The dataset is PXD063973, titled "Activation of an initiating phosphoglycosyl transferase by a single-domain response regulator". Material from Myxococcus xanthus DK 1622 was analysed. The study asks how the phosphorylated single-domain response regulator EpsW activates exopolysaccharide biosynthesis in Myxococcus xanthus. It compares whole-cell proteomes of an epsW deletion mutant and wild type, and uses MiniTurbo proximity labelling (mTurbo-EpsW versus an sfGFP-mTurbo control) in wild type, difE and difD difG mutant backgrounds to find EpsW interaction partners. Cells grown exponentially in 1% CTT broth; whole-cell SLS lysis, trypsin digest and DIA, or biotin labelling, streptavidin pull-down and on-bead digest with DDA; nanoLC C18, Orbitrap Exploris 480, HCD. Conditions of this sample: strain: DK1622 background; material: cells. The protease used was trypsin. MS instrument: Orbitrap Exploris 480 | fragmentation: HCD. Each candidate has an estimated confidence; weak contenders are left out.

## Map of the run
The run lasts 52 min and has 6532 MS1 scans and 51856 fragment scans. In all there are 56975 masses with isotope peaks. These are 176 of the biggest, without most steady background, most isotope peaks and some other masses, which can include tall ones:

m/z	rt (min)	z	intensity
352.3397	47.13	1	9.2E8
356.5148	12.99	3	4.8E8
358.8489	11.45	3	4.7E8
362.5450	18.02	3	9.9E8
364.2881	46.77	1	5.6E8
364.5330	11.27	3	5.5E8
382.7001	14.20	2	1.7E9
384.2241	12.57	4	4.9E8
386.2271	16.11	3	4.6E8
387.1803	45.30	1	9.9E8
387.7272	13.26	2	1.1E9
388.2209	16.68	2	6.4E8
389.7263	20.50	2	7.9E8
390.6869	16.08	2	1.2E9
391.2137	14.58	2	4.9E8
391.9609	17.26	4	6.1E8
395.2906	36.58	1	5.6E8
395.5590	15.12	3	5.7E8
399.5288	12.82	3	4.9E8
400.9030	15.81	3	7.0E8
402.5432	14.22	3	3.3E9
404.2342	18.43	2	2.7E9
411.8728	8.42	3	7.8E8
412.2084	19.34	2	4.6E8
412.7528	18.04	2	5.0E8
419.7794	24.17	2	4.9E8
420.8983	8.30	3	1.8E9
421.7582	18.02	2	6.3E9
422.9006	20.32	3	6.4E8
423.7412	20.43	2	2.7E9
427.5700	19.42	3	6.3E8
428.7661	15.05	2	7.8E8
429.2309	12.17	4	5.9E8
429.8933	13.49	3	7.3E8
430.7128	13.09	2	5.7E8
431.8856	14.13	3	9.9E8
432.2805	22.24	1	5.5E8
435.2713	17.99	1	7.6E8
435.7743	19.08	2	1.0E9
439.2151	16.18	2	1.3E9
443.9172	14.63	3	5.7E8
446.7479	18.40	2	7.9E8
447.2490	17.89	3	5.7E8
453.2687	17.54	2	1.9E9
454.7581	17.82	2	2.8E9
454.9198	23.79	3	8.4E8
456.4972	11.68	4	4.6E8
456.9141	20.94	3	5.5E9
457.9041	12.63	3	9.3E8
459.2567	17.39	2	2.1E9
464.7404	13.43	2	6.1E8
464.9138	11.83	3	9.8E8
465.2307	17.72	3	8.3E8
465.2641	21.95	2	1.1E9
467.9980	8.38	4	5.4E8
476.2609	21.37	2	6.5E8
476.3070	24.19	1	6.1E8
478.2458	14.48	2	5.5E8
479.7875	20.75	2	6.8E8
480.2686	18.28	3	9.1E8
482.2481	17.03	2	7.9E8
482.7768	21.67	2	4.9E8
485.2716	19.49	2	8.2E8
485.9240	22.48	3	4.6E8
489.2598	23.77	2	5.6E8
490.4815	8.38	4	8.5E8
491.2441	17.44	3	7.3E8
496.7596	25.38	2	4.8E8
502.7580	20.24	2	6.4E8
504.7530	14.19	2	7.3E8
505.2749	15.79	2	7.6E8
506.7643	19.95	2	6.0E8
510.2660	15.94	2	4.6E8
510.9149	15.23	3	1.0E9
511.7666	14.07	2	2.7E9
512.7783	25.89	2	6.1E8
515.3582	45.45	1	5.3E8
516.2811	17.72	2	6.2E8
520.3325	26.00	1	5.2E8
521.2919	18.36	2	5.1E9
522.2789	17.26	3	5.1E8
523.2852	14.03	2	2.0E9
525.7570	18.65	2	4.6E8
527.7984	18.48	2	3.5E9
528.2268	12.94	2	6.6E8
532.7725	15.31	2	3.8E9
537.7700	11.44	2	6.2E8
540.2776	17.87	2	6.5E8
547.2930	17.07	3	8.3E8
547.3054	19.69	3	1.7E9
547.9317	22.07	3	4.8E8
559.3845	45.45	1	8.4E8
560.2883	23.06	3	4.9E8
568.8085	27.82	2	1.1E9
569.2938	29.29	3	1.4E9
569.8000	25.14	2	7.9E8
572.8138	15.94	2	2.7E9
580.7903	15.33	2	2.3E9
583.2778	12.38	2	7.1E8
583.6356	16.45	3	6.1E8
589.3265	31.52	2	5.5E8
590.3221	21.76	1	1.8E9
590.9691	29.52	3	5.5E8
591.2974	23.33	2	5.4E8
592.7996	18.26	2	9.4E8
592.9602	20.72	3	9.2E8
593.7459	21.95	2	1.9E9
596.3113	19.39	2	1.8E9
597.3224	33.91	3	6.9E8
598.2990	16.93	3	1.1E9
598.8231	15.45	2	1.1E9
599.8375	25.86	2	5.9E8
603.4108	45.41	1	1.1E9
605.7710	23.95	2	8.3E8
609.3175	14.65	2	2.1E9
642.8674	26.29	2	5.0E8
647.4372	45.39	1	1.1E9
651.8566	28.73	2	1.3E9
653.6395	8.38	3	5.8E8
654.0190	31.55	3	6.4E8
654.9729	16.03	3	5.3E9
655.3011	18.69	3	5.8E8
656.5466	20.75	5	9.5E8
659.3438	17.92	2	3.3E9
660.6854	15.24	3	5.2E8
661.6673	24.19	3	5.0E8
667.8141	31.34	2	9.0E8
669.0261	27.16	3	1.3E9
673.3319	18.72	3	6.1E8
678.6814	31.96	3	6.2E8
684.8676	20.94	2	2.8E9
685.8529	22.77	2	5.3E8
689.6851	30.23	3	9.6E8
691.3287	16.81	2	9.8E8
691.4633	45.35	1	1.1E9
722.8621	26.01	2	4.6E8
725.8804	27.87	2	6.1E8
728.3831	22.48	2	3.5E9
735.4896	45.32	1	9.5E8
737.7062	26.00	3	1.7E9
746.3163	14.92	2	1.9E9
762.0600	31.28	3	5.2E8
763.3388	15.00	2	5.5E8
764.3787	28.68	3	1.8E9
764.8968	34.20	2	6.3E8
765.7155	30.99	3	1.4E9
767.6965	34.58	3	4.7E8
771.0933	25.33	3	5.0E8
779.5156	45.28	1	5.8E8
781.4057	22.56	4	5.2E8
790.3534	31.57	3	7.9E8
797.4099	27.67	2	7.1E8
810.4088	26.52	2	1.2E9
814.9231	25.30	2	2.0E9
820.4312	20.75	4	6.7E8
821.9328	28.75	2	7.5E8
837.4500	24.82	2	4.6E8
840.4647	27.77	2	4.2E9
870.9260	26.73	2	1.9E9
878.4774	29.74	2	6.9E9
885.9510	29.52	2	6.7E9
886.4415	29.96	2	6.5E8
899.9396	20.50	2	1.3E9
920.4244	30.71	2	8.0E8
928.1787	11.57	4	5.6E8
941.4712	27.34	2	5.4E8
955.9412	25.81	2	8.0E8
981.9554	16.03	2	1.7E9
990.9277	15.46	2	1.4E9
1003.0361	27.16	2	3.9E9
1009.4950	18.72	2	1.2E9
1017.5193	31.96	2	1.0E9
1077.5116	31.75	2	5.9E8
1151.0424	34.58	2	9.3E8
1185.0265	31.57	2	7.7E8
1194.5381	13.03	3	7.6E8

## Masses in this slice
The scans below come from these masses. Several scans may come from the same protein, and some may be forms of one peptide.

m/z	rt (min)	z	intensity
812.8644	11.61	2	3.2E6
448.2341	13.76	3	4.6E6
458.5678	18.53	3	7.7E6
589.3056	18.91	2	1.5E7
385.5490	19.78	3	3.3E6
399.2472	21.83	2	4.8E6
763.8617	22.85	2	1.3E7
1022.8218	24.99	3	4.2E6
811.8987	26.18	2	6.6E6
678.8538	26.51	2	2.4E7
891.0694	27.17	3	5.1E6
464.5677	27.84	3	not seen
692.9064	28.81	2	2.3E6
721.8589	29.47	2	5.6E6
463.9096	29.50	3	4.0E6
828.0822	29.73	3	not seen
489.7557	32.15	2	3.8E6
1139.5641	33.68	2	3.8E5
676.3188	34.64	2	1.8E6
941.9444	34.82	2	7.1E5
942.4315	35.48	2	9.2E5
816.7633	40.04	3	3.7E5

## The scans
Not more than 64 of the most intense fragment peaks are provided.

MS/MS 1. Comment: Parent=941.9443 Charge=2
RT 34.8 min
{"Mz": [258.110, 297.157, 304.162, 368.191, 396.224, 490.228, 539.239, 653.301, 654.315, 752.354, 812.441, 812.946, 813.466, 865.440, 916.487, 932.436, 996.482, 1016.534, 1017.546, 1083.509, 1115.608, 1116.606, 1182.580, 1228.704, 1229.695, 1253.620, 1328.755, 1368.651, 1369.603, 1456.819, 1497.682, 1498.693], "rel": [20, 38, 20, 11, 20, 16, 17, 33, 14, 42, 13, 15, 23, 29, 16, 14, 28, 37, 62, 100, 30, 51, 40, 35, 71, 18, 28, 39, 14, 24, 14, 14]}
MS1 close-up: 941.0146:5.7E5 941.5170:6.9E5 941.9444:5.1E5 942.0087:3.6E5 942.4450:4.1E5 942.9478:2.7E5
Interpretation: GISQEDAVSMIVNGFC[Carbamidomethyl]R 99%
Labelled peaks: 368.19: b4-H2O | 490.23: y8-NH3++ | 539.24: y4 | 752.35: y6 | 865.44: y7 | 996.48: y8 | 1083.51: y9 | 1182.58: y10 | 1253.62: y11 | 1368.65: y12 | 1497.68: y13 | 1498.69: y13 M+1

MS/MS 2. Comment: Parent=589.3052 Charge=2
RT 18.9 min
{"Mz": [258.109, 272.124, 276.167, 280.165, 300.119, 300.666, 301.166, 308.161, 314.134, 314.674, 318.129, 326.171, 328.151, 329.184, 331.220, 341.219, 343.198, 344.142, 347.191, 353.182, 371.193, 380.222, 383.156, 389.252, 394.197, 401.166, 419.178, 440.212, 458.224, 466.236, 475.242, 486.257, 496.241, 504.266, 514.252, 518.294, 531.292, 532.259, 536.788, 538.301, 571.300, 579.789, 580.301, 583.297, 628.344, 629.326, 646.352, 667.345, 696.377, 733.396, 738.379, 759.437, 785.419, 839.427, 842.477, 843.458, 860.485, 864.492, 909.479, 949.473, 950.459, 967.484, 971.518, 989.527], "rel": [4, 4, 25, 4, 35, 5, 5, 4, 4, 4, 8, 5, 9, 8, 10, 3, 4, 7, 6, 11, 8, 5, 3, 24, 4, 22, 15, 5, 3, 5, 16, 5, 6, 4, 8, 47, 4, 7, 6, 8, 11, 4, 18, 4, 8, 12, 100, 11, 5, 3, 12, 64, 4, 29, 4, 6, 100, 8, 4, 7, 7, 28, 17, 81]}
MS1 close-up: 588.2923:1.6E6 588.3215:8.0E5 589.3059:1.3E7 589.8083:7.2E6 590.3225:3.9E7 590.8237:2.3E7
Interpretation: STETLQELTR 99%
Labelled peaks: 258.11: int(QE) | 276.17: y2 | 300.12: b3-H2O | 314.67: y5-H2O++ | 318.13: b3 | 343.20: int(TLQ) | 353.18: int(LQE-H2O) | 371.19: int(LQE) | 380.22: y6++ | 389.25: y3 | 401.17: b4-H2O | 419.18: b4 | 486.26: y8-H2O++ | 504.27: a5 | 514.25: b5-H2O | 518.29: y4 | 532.26: b5 | 536.79: y9-H2O++ | 580.30: p-H2O++ | 628.34: y5-H2O | 629.33: y5-NH3 | 646.35: y5 | 759.44: y6 | 842.48: y7-H2O | 843.46: y7-NH3 | 860.49: y7 | 971.52: y8-H2O | 989.53: y8

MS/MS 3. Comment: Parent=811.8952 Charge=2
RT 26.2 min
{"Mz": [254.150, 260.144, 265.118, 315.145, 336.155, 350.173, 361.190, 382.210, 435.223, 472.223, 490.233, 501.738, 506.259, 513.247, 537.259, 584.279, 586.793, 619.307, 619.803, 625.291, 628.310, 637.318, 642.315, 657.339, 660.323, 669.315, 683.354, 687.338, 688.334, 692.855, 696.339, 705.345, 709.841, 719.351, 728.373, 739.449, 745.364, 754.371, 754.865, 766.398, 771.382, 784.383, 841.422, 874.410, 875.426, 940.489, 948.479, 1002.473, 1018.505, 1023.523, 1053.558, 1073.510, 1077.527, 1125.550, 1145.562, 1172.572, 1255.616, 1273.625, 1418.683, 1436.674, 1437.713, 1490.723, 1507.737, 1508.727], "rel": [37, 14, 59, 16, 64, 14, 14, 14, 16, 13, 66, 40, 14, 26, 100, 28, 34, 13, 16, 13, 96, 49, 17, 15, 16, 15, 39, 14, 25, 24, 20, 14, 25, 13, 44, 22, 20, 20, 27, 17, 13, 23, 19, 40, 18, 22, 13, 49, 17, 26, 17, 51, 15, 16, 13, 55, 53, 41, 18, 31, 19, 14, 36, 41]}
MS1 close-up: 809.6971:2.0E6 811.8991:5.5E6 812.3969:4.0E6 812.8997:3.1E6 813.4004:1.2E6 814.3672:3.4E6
Interpretation: TMKEPTWQAVTYAP 99%
Labelled peaks: 260.14: int(MK) | 265.12: int(TY) | 315.15: int(WQ) | 336.16: int(TYA) | 350.17: y3 | 361.19: b3 | 435.22: int(AVTY) | 472.22: b4-H2O | 490.23: b4 | 501.74: b8++ | 513.25: int(PTWQ) | 537.26: b9++ | 584.28: int(PTWQA) | 586.79: b10++ | 628.31: b11-H2O++ | 637.32: b11++ | 683.35: int(PTWQAV) | 687.34: y12-NH3++ | 688.33: b6 | 709.84: b12-H2O++ | 745.36: b13-H2O++ | 754.37: b13++ | 874.41: b7 | 1002.47: b8 | 1018.51: y9-H2O | 1073.51: b9 | 1172.57: b10 | 1255.62: b11-H2O | 1273.63: b11 | 1418.68: b12-H2O | 1436.67: b12 | 1507.74: b13

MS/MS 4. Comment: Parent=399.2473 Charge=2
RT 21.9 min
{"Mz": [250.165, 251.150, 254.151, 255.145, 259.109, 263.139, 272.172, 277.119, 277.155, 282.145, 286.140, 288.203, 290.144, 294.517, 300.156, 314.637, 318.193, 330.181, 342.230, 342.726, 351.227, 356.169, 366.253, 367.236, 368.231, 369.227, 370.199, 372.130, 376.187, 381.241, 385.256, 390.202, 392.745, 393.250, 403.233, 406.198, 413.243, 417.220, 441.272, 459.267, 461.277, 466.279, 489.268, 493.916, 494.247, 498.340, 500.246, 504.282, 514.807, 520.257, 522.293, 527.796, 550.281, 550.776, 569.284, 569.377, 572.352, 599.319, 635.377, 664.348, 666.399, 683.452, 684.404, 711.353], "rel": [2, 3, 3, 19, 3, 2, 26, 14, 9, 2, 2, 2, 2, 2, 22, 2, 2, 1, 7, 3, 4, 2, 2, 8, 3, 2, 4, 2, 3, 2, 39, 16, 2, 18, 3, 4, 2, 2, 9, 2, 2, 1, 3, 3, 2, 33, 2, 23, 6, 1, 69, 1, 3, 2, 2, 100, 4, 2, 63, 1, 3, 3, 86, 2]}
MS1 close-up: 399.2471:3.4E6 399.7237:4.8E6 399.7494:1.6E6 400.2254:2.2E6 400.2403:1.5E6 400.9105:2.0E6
Interpretation: LDALLPR 90%
Labelled peaks: 255.15: y2-NH3 | 272.17: y2 | 282.15: b3-H2O | 300.16: b3 | 368.23: y3-NH3 | 385.26: y3 | 413.24: b4 | 498.34: y4 | 569.38: y5 | 666.40: y6-H2O | 684.40: y6

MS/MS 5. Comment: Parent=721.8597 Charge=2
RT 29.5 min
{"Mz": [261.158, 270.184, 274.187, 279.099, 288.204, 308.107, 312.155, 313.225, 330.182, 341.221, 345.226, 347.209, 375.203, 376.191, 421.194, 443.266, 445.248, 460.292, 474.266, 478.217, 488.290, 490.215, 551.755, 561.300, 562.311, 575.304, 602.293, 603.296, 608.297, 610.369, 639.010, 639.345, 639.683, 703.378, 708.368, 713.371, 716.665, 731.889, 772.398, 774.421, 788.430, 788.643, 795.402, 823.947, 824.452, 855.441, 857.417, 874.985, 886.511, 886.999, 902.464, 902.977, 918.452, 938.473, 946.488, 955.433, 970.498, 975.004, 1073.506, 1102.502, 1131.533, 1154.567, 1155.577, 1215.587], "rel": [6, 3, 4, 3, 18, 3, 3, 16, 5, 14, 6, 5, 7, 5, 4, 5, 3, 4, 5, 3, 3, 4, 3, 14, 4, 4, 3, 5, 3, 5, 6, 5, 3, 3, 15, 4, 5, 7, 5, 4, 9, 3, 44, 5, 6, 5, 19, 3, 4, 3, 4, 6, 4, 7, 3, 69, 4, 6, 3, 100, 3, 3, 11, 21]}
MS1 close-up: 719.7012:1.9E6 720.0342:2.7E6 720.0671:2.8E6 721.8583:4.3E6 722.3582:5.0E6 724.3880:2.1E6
Interpretation: AGVIFC[Carbamidomethyl]SFSEAVR 99%
Labelled peaks: 261.16: int(IF) | 270.18: int(GVI) | 274.19: y2 | 308.11: int(FC[Carbamidomethyl]) | 313.23: a4 | 341.22: b4 | 345.23: y3 | 421.19: int(IFC[Carbamidomethyl]) | 460.29: a5 | 474.27: y4 | 478.22: y8++ | 488.29: b5 | 551.76: y9++ | 561.30: y5 | 608.30: y10++ | 708.37: y6 | 795.40: y7 | 955.43: y8 | 1102.50: y9 | 1215.59: y10

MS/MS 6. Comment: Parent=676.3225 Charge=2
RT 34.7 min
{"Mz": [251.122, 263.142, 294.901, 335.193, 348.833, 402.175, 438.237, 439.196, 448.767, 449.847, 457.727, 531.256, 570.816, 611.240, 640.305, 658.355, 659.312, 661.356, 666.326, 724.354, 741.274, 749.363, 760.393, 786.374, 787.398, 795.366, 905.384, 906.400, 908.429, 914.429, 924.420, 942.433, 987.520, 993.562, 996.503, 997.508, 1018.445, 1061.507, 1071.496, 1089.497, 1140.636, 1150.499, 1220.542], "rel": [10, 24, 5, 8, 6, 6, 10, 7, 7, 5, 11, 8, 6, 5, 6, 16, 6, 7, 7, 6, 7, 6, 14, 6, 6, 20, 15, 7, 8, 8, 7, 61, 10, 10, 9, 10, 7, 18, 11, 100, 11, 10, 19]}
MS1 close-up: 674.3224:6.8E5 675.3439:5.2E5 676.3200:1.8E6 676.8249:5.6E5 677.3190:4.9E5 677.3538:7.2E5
Interpretation: ALQDTHEFFML 99%
Labelled peaks: 263.14: y2 | 666.33: b6 | 795.37: b7 | 906.40: y7-H2O | 924.42: y7 | 942.43: b8 | 1061.51: a9 | 1071.50: b9-H2O | 1089.50: b9 | 1150.50: y9-NH3 | 1220.54: b10

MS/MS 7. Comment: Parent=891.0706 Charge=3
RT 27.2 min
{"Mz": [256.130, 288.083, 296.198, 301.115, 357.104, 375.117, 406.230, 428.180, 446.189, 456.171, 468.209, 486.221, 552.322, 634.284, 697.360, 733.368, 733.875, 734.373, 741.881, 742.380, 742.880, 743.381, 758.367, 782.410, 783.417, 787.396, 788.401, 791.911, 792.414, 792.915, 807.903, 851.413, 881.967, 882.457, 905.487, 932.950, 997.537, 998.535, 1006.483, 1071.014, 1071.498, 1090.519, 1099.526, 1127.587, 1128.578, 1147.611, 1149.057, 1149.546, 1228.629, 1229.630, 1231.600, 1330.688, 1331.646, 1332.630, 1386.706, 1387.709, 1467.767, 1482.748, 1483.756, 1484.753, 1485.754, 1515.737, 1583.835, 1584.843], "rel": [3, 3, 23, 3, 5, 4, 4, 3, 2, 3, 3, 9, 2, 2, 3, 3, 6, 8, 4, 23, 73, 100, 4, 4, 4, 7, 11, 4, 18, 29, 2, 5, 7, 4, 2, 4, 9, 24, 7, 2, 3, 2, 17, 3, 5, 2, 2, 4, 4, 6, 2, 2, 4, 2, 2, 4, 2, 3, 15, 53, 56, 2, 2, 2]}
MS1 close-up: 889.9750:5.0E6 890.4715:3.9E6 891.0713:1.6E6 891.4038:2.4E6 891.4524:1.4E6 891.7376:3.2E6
Interpretation: GDDSVGEFYSVALTNHMQQADTGTK 90%
Labelled peaks: 288.08: b3 | 357.10: b4-H2O | 375.12: b4 | 406.23: y4 | 456.17: b5-H2O | 758.37: y14++ | 807.90: y15++ | 851.41: y16++ | 932.95: y17++ | 1006.48: y18++ | 1071.01: y19++ | 1090.52: y20-H2O++ | 1099.53: y20++ | 1149.06: y21++ | 1515.74: y14

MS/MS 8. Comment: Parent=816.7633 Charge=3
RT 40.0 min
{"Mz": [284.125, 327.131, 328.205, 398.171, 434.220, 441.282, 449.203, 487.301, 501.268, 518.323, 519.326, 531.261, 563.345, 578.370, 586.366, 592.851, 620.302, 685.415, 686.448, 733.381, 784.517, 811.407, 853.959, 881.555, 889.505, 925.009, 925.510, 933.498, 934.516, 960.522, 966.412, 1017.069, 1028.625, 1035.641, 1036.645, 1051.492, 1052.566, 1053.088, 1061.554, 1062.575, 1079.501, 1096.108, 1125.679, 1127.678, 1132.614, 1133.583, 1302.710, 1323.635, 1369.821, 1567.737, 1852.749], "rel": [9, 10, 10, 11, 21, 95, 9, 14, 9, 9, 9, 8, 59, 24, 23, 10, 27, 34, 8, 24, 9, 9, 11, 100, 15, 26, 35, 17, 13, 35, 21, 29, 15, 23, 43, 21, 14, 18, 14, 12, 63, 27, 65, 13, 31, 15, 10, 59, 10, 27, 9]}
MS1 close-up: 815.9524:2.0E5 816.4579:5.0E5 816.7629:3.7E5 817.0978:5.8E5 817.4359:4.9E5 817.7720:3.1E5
Interpretation: none found

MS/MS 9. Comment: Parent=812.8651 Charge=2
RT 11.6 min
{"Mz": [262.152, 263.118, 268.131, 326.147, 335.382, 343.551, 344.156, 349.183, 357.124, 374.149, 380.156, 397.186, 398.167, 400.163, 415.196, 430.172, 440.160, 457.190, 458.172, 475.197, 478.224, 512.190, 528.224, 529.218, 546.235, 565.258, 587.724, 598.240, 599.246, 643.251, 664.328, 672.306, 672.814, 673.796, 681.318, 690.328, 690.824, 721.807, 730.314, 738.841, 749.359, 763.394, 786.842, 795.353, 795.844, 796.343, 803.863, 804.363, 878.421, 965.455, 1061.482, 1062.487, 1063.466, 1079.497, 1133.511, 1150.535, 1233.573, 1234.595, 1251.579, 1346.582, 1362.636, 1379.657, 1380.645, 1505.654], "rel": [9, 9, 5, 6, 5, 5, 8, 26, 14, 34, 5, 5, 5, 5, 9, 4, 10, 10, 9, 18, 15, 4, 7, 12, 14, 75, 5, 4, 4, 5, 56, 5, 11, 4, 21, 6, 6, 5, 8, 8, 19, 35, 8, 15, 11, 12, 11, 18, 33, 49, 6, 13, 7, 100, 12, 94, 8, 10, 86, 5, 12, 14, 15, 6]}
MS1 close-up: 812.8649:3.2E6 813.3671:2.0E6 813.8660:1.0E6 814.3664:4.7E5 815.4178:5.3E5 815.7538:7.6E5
Interpretation: MNQTANSDVVSESSR 99%
Labelled peaks: 262.15: y2 | 326.15: int(NQT-H2O) | 344.16: int(NQT) | 349.18: y3 | 357.12: b3-NH3 | 374.15: b3 | 415.20: int(NQTA) | 457.19: b4-H2O | 458.17: b4-NH3 | 475.20: b4 | 478.22: y4 | 528.22: b5-H2O | 546.24: b5 | 565.26: y5 | 643.25: b6-NH3 | 664.33: y6 | 681.32: y13-H2O++ | 690.33: y13++ | 690.82: y13++ M+1 | 738.84: y14-NH3++ | 763.39: y7 | 803.86: p-H2O++ | 804.36: p-H2O++ M+1 | 878.42: y8 | 965.46: y9 | 1061.48: y10-H2O | 1079.50: y10 | 1133.51: y11-NH3 | 1150.54: y11 | 1233.57: y12-H2O | 1251.58: y12 | 1379.66: y13

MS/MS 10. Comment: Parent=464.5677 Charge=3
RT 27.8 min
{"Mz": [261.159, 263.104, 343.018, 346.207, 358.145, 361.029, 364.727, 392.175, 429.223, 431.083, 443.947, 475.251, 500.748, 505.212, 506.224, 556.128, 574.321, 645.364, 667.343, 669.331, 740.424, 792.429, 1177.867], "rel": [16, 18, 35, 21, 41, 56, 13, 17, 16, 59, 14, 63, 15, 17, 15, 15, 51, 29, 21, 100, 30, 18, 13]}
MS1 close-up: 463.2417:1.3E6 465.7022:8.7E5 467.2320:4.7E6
Interpretation: ELPMEFAVEAQK 90%
Labelled peaks: 346.21: y3 | 358.15: int(PME) | 475.25: y4 | 505.21: int(PMEF) | 574.32: y5 | 645.36: y6 | 792.43: y7

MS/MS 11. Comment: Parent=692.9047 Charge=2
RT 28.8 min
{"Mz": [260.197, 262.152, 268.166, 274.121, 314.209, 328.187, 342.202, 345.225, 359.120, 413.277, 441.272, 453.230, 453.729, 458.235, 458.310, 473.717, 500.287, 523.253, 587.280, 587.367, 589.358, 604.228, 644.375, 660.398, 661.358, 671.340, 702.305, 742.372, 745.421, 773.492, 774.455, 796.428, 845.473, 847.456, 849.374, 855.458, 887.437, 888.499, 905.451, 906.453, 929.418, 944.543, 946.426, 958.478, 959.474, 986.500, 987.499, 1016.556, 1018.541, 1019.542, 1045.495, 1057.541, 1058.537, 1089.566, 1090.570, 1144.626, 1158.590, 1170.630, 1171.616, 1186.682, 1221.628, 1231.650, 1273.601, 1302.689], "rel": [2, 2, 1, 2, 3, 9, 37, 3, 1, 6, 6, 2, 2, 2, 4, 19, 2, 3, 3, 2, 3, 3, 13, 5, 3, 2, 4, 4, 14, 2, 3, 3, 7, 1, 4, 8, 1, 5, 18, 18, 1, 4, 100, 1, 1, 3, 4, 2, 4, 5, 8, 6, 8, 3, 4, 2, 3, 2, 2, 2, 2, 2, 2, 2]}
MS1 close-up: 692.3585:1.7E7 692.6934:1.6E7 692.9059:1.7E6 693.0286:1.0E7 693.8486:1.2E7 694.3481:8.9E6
Interpretation: VVELVALDNATIK 70%
Labelled peaks: 260.20: y2 | 328.19: b3 | 413.28: a4 | 441.27: b4 | 661.36: y6 | 845.47: y8 | 944.54: y9 | 1186.68: y11

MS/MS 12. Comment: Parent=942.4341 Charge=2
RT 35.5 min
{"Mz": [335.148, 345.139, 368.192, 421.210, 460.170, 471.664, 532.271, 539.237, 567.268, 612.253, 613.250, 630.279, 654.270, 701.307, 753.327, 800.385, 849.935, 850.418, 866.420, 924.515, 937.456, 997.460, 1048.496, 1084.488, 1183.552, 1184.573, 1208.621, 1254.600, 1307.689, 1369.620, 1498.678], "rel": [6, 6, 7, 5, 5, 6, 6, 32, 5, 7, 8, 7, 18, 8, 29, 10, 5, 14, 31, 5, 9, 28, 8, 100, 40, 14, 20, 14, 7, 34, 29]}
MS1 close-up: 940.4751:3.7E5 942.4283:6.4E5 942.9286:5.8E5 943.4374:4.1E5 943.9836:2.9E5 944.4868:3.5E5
Against scan 1, this peptide measures about 0.98 Da heavier. Recurring here: scan 1's y4. Shifted by that mass: that scan's y6 to 753.33, y7 to 866.42, y8 to 997.46, y9 to 1084.49, y10 to 1183.55.
Interpretation: GISQEDAVSMIVN[Deamidated]GFC[Carbamidomethyl]R 99%
Labelled peaks: 335.15: y2 | 345.14: int(SQE) | 368.19: b4-H2O | 460.17: int(SQED) | 539.24: y4 | 612.25: b6-H2O | 613.25: b6-NH3 | 630.28: b6 | 654.27: y5 | 701.31: b7 | 753.33: y6 | 800.39: b8 | 866.42: y7 | 997.46: y8 | 1084.49: y9 | 1183.55: y10 | 1254.60: y11 | 1369.62: y12 | 1498.68: y13

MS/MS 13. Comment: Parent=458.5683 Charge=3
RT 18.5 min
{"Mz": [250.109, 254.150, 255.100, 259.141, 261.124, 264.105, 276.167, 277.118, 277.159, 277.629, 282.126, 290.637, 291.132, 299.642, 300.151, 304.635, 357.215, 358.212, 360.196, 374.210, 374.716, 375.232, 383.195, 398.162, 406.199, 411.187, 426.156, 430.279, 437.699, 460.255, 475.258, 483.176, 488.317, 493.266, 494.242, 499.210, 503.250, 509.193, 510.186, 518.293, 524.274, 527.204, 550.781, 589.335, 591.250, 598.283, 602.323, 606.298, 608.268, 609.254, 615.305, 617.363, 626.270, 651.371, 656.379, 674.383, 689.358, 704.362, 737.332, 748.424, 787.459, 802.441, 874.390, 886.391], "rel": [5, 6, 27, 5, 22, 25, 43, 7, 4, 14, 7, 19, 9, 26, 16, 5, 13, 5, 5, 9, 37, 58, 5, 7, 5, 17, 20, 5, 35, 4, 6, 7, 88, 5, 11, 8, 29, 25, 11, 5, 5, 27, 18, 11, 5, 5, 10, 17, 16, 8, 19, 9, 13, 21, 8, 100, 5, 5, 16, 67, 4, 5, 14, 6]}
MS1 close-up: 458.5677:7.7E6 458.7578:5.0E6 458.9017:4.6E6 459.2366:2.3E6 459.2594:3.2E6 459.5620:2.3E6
Interpretation: C[Carbamidomethyl]GAHTVPYIEVK 90%
Labelled peaks: 255.10: b5-H2O++ | 264.11: b5++ | 304.64: b6-H2O++ | 357.22: y3-H2O | 374.21: int(PYI) | 374.72: y6++ | 398.16: a4 | 406.20: int(YIE) | 426.16: b4 | 499.21: a5 | 503.25: int(PYIE) | 509.19: b5-H2O | 527.20: b5 | 602.32: int(PYIEV) | 626.27: b6 | 651.37: y5 | 748.42: y6 | 886.39: b8

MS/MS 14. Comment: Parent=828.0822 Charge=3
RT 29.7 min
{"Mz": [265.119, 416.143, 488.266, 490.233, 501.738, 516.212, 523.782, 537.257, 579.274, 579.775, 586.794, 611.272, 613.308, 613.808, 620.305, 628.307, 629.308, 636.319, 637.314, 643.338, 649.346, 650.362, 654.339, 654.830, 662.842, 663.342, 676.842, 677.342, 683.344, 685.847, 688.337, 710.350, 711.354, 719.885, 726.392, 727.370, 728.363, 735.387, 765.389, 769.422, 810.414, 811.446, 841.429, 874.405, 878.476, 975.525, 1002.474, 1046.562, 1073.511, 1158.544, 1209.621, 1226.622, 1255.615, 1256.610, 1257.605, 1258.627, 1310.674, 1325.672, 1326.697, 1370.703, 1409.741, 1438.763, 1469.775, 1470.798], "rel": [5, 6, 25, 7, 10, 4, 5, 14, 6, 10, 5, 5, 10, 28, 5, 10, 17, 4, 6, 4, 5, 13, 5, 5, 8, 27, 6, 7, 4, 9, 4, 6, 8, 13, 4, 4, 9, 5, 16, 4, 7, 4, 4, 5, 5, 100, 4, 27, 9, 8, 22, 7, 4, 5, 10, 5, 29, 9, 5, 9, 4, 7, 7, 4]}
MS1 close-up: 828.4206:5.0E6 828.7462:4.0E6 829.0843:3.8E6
Compared with scan 3, the neutral mass is about 859.45 Da heavier. Recurring here: that scan's b6, b7, b8, b8++, b9, b9++, b10++ and b11++. Moved by the same mass: scan 3's y3 to 1209.62 (y10 here).
Interpretation: TMKEPTWQAVTYAPIDYQAIR 99%
Labelled peaks: 265.12: int(TY) | 488.27: y8++ | 490.23: b4 | 501.74: b8++ | 523.78: y9++ | 537.26: b9++ | 586.79: b10++ | 628.31: b11-H2O++ | 637.31: b11++ | 650.36: y5 | 688.34: b6 | 765.39: y6 | 874.41: b7 | 878.48: y7 | 975.53: y8 | 1002.47: b8 | 1046.56: y9 | 1073.51: b9 | 1209.62: y10 | 1255.62: b11-H2O | 1256.61: b11-H2O M+1 | 1310.67: y11 | 1409.74: y12

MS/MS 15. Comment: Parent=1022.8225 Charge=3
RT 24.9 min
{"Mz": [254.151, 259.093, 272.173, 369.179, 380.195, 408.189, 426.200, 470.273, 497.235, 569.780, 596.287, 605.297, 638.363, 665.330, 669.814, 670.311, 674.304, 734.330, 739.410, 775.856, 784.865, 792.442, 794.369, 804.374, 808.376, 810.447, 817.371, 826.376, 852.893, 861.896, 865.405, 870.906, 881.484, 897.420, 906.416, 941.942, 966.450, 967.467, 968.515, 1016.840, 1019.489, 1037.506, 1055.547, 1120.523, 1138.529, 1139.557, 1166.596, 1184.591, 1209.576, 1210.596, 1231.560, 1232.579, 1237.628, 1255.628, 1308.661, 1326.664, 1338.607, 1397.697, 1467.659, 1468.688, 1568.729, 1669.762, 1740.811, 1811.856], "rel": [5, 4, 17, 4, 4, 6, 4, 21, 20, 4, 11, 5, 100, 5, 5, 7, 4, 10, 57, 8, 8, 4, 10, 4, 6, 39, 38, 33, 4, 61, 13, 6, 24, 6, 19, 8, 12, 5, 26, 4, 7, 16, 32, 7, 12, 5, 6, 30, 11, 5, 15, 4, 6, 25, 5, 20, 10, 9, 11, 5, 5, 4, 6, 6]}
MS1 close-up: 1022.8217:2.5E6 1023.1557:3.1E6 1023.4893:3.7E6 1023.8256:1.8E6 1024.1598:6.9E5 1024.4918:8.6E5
Interpretation: no reliable match

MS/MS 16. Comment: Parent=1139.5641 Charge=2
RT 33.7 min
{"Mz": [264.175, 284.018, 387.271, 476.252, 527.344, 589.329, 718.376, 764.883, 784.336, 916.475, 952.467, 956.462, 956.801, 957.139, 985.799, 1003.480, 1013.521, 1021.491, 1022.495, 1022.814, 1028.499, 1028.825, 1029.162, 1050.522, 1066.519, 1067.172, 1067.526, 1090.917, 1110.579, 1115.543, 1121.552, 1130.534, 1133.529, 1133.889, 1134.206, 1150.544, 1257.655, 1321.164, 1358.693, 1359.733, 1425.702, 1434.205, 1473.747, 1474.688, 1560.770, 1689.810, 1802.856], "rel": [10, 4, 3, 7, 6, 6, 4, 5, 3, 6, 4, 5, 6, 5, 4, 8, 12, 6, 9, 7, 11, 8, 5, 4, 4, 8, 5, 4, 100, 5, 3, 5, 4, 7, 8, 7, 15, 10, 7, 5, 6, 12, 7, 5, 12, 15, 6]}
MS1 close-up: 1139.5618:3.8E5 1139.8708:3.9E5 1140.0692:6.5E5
Interpretation: FVTQLESDTFPPGLDEDVIR 99%
Labelled peaks: 387.27: y3 | 476.25: b4 | 589.33: b5 | 718.38: b6 | 916.48: y8 | 1003.48: b9-H2O | 1013.52: y9 | 1021.49: b9 | 1110.58: y10 | 1150.54: b10-H2O | 1257.66: y11 | 1358.69: y12 | 1473.75: y13 | 1560.77: y14 | 1689.81: y15 | 1802.86: y16

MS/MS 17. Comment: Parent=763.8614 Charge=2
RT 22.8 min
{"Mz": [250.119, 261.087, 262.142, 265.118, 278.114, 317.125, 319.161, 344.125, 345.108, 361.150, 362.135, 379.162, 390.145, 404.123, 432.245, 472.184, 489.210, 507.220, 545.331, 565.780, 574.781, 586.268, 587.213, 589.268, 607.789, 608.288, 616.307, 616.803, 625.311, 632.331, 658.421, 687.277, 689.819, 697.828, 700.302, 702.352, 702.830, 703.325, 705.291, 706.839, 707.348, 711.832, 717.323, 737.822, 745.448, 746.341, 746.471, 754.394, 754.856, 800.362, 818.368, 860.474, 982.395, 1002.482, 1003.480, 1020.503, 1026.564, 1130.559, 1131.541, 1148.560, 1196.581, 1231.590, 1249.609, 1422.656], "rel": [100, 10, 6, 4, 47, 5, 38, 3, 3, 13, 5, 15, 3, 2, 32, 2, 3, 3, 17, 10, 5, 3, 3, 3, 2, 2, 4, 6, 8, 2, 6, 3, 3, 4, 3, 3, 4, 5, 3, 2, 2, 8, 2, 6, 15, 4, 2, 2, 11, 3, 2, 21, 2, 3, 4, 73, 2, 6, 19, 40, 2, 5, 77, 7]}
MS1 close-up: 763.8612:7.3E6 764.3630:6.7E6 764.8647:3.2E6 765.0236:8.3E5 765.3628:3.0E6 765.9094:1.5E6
Interpretation: NYTQC[Carbamidomethyl]DSLLLGDK 99%
Labelled peaks: 250.12: a2 | 261.09: b2-NH3 | 262.14: y2 | 265.12: int(YT) | 278.11: b2 | 319.16: y3 | 361.15: b3-H2O | 362.14: b3-NH3 | 379.16: b3 | 390.15: int(TQC[Carbamidomethyl]) | 404.12: int(QC[Carbamidomethyl]D) | 432.25: y4 | 489.21: b4-H2O | 507.22: b4 | 545.33: y5 | 565.78: y10-H2O++ | 574.78: y10++ | 616.31: y11-H2O++ | 625.31: y11++ | 658.42: y6 | 706.84: y12++ | 745.45: y7 | 754.86: p-H2O++ | 860.47: y8 | 982.40: b8 | 1003.48: y9-NH3 | 1020.50: y9 | 1130.56: y10-H2O | 1131.54: y10-NH3 | 1148.56: y10 | 1231.59: y11-H2O | 1249.61: y11

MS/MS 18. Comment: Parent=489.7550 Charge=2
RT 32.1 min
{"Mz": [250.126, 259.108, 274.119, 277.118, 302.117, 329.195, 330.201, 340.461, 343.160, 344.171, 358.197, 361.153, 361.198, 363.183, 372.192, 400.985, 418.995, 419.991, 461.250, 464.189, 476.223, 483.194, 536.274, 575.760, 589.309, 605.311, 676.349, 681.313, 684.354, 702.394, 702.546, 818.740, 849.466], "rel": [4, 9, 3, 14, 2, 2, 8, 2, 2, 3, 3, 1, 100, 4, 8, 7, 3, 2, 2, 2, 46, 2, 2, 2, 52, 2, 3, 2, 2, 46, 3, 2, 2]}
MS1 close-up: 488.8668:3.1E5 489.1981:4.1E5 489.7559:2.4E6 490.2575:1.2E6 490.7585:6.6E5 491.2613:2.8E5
Interpretation: EFLLDWR 99%
Labelled peaks: 259.11: b2-H2O | 277.12: b2 | 344.17: y2-NH3 | 361.20: y2 | 372.19: b3-H2O | 476.22: y3 | 589.31: y4 | 702.39: y5 | 849.47: y6

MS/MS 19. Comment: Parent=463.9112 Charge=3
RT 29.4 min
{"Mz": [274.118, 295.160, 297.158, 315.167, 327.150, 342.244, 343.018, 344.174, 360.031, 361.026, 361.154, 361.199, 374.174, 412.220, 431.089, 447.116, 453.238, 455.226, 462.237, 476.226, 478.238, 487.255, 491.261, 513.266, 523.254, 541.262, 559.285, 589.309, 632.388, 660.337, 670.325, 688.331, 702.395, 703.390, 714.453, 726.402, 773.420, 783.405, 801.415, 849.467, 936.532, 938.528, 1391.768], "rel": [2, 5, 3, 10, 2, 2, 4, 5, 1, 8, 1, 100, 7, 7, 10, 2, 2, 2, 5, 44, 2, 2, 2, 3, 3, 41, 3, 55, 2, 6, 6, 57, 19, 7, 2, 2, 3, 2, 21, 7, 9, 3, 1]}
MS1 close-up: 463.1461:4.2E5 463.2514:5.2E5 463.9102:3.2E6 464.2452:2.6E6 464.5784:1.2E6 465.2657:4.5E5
Compared with scan 18, the neutral mass is about 411.22 Da heavier. Shared peaks include scan 18's y2, y3, y4, y5 and y6. Shifted by that mass: that scan's b2 to 688.33 (b6 here).
Interpretation: KGEPEFLLDWR 99%
Labelled peaks: 295.16: y4++ | 297.16: b3-H2O | 315.17: b3 | 344.17: y2-NH3 | 361.20: y2 | 374.17: int(PEF) | 412.22: b4 | 476.23: y3 | 487.26: int(PEFL) | 513.27: a5 | 523.25: b5-H2O | 541.26: b5 | 589.31: y4 | 660.34: a6 | 670.33: b6-H2O | 688.33: b6 | 702.40: y5 | 773.42: a7 | 783.41: b7-H2O | 801.42: b7 | 849.47: y6

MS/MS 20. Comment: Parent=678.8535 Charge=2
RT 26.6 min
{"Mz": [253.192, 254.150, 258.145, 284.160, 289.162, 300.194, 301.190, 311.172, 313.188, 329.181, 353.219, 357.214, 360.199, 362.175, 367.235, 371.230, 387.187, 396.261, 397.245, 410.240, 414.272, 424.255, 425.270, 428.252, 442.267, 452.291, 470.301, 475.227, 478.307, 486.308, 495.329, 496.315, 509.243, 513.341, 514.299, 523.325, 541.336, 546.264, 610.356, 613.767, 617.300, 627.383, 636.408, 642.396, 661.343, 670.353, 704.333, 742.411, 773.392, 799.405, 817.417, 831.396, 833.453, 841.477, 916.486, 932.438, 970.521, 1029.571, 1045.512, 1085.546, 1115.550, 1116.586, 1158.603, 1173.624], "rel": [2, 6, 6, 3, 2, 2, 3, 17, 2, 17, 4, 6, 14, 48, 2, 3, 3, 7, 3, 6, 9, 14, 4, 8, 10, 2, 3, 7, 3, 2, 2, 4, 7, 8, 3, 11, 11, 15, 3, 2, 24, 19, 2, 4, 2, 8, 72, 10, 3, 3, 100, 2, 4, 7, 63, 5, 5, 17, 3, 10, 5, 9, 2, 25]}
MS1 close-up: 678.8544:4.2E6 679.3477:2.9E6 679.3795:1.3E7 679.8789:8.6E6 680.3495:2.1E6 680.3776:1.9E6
Interpretation: ASLDEVDPEILR 90%
Labelled peaks: 254.15: b3-H2O | 387.19: b4 | 610.36: y5-NH3 | 627.38: y5 | 742.41: y6 | 841.48: y7 | 970.52: y8 | 1085.55: y9
Likely also present: ALGSLVLSAADANR, charge 2, m/z 679.38; its peaks: 289.16: y2 | 329.18: b4 | 360.20: y3 | 442.27: b5 | 475.23: y4 | 541.34: b6 | 546.26: y5 | 617.30: y6 | 704.33: y7 | 817.42: y8 | 916.49: y9 | 1029.57: y10 | 1173.62: y12

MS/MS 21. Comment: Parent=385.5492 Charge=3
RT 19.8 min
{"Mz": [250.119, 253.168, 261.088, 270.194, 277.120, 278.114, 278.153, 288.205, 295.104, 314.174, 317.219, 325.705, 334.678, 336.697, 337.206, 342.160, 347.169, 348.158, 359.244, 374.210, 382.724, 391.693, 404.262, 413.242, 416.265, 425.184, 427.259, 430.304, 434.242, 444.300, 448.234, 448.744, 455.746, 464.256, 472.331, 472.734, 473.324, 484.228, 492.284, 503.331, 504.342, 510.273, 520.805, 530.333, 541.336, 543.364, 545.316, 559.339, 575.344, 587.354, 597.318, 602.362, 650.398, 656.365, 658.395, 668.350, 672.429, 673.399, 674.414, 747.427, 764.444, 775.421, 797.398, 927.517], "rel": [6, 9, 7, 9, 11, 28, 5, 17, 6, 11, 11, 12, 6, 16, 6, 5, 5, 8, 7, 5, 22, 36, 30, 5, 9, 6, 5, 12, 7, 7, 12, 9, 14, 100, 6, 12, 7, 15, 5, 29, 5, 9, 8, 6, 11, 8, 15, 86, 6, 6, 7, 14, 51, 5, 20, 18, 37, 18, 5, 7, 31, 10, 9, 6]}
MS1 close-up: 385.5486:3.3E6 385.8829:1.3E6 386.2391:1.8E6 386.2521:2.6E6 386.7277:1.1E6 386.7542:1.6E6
Interpretation: GGIYNFVTKR 99%
Labelled peaks: 325.71: y5++ | 374.21: y6-NH3++ | 382.72: y6++ | 404.26: y3 | 425.18: int(YNF) | 455.75: y7-NH3++ | 464.26: y7++ | 503.33: y4 | 520.81: y8++ | 650.40: y5 | 764.44: y6 | 927.52: y7

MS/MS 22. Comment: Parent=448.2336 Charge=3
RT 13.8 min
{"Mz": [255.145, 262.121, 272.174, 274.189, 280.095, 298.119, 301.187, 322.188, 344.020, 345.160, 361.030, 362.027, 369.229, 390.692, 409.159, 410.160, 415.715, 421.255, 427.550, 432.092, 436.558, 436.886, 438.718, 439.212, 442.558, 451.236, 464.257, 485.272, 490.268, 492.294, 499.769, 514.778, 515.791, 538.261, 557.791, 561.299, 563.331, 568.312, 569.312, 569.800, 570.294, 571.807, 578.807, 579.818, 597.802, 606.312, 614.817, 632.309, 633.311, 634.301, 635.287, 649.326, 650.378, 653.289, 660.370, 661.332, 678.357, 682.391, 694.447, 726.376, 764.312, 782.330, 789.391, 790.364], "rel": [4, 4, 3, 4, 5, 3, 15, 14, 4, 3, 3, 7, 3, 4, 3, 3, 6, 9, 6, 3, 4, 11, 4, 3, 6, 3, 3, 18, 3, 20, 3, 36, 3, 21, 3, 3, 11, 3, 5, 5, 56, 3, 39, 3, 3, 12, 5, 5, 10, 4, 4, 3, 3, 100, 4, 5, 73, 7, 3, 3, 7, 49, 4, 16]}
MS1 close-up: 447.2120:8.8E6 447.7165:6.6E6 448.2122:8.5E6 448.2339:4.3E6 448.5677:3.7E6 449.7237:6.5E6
Interpretation: WQTLREEQPR 90%
Labelled peaks: 255.15: y2-NH3 | 272.17: y2 | 298.12: b2-NH3 | 442.56: p-NH3+++ | 464.26: y7++ | 514.78: y8++ | 569.80: y9-H2O++ | 570.29: y9-NH3++ | 578.81: y9++

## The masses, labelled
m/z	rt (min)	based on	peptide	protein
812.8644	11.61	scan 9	MNQTANSDVVSESSR	hemS
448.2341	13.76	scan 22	WQTLREEQPR	hemS
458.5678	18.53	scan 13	C[Carbamidomethyl]GAHTVPYIEVK	sufB
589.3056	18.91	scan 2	STETLQELTR	sufB
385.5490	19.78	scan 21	GGIYNFVTKR	sufB
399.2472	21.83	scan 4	LDALLPR	hemS
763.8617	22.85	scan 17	NYTQC[Carbamidomethyl]DSLLLGDK	sufB
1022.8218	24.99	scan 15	unassigned	-
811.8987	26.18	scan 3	TMKEPTWQAVTYAP	sufB
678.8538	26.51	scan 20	ASLDEVDPEILR	sufB
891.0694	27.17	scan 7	GDDSVGEFYSVALTNHMQQADTGTK	sufB
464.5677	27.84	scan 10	ELPMEFAVEAQK	sufB
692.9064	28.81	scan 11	VVELVALDNATIK (uncertain)	sufB, if the peptide is right
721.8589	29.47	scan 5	AGVIFC[Carbamidomethyl]SFSEAVR	sufB
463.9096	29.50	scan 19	KGEPEFLLDWR	sufB
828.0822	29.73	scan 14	TMKEPTWQAVTYAPIDYQAIR	sufB
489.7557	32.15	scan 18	EFLLDWR	sufB
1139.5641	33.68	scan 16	FVTQLESDTFPPGLDEDVIR	sufB
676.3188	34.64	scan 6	ALQDTHEFFML	hemS
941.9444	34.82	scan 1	GISQEDAVSMIVNGFC[Carbamidomethyl]R	sufB
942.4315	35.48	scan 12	GISQEDAVSMIVN[Deamidated]GFC[Carbamidomethyl]R	sufB
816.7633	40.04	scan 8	unassigned	-

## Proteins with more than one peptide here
- Scans 1, 2, 3, 5, 7, 10, 12, 13, 14, 16, 17, 18, 19, 20 and 21: 14 peptides of FeS assembly protein SufB (sufB, Q1DD60). These scans cover residues 2-11, 18-37, 43-53, 62-82, 94-105, 145-157, 279-288, 319-343, 384-408, 435-451 and 456-467 of its 478 residues. Scan 11 may belong here too.
- Scans 4, 6, 9 and 22: 4 peptides of Hemin transport protein HemS (hemS, Q1DCP8). These scans cover residues 1-15, 20-29, 62-68 and 204-214 of its 362 residues.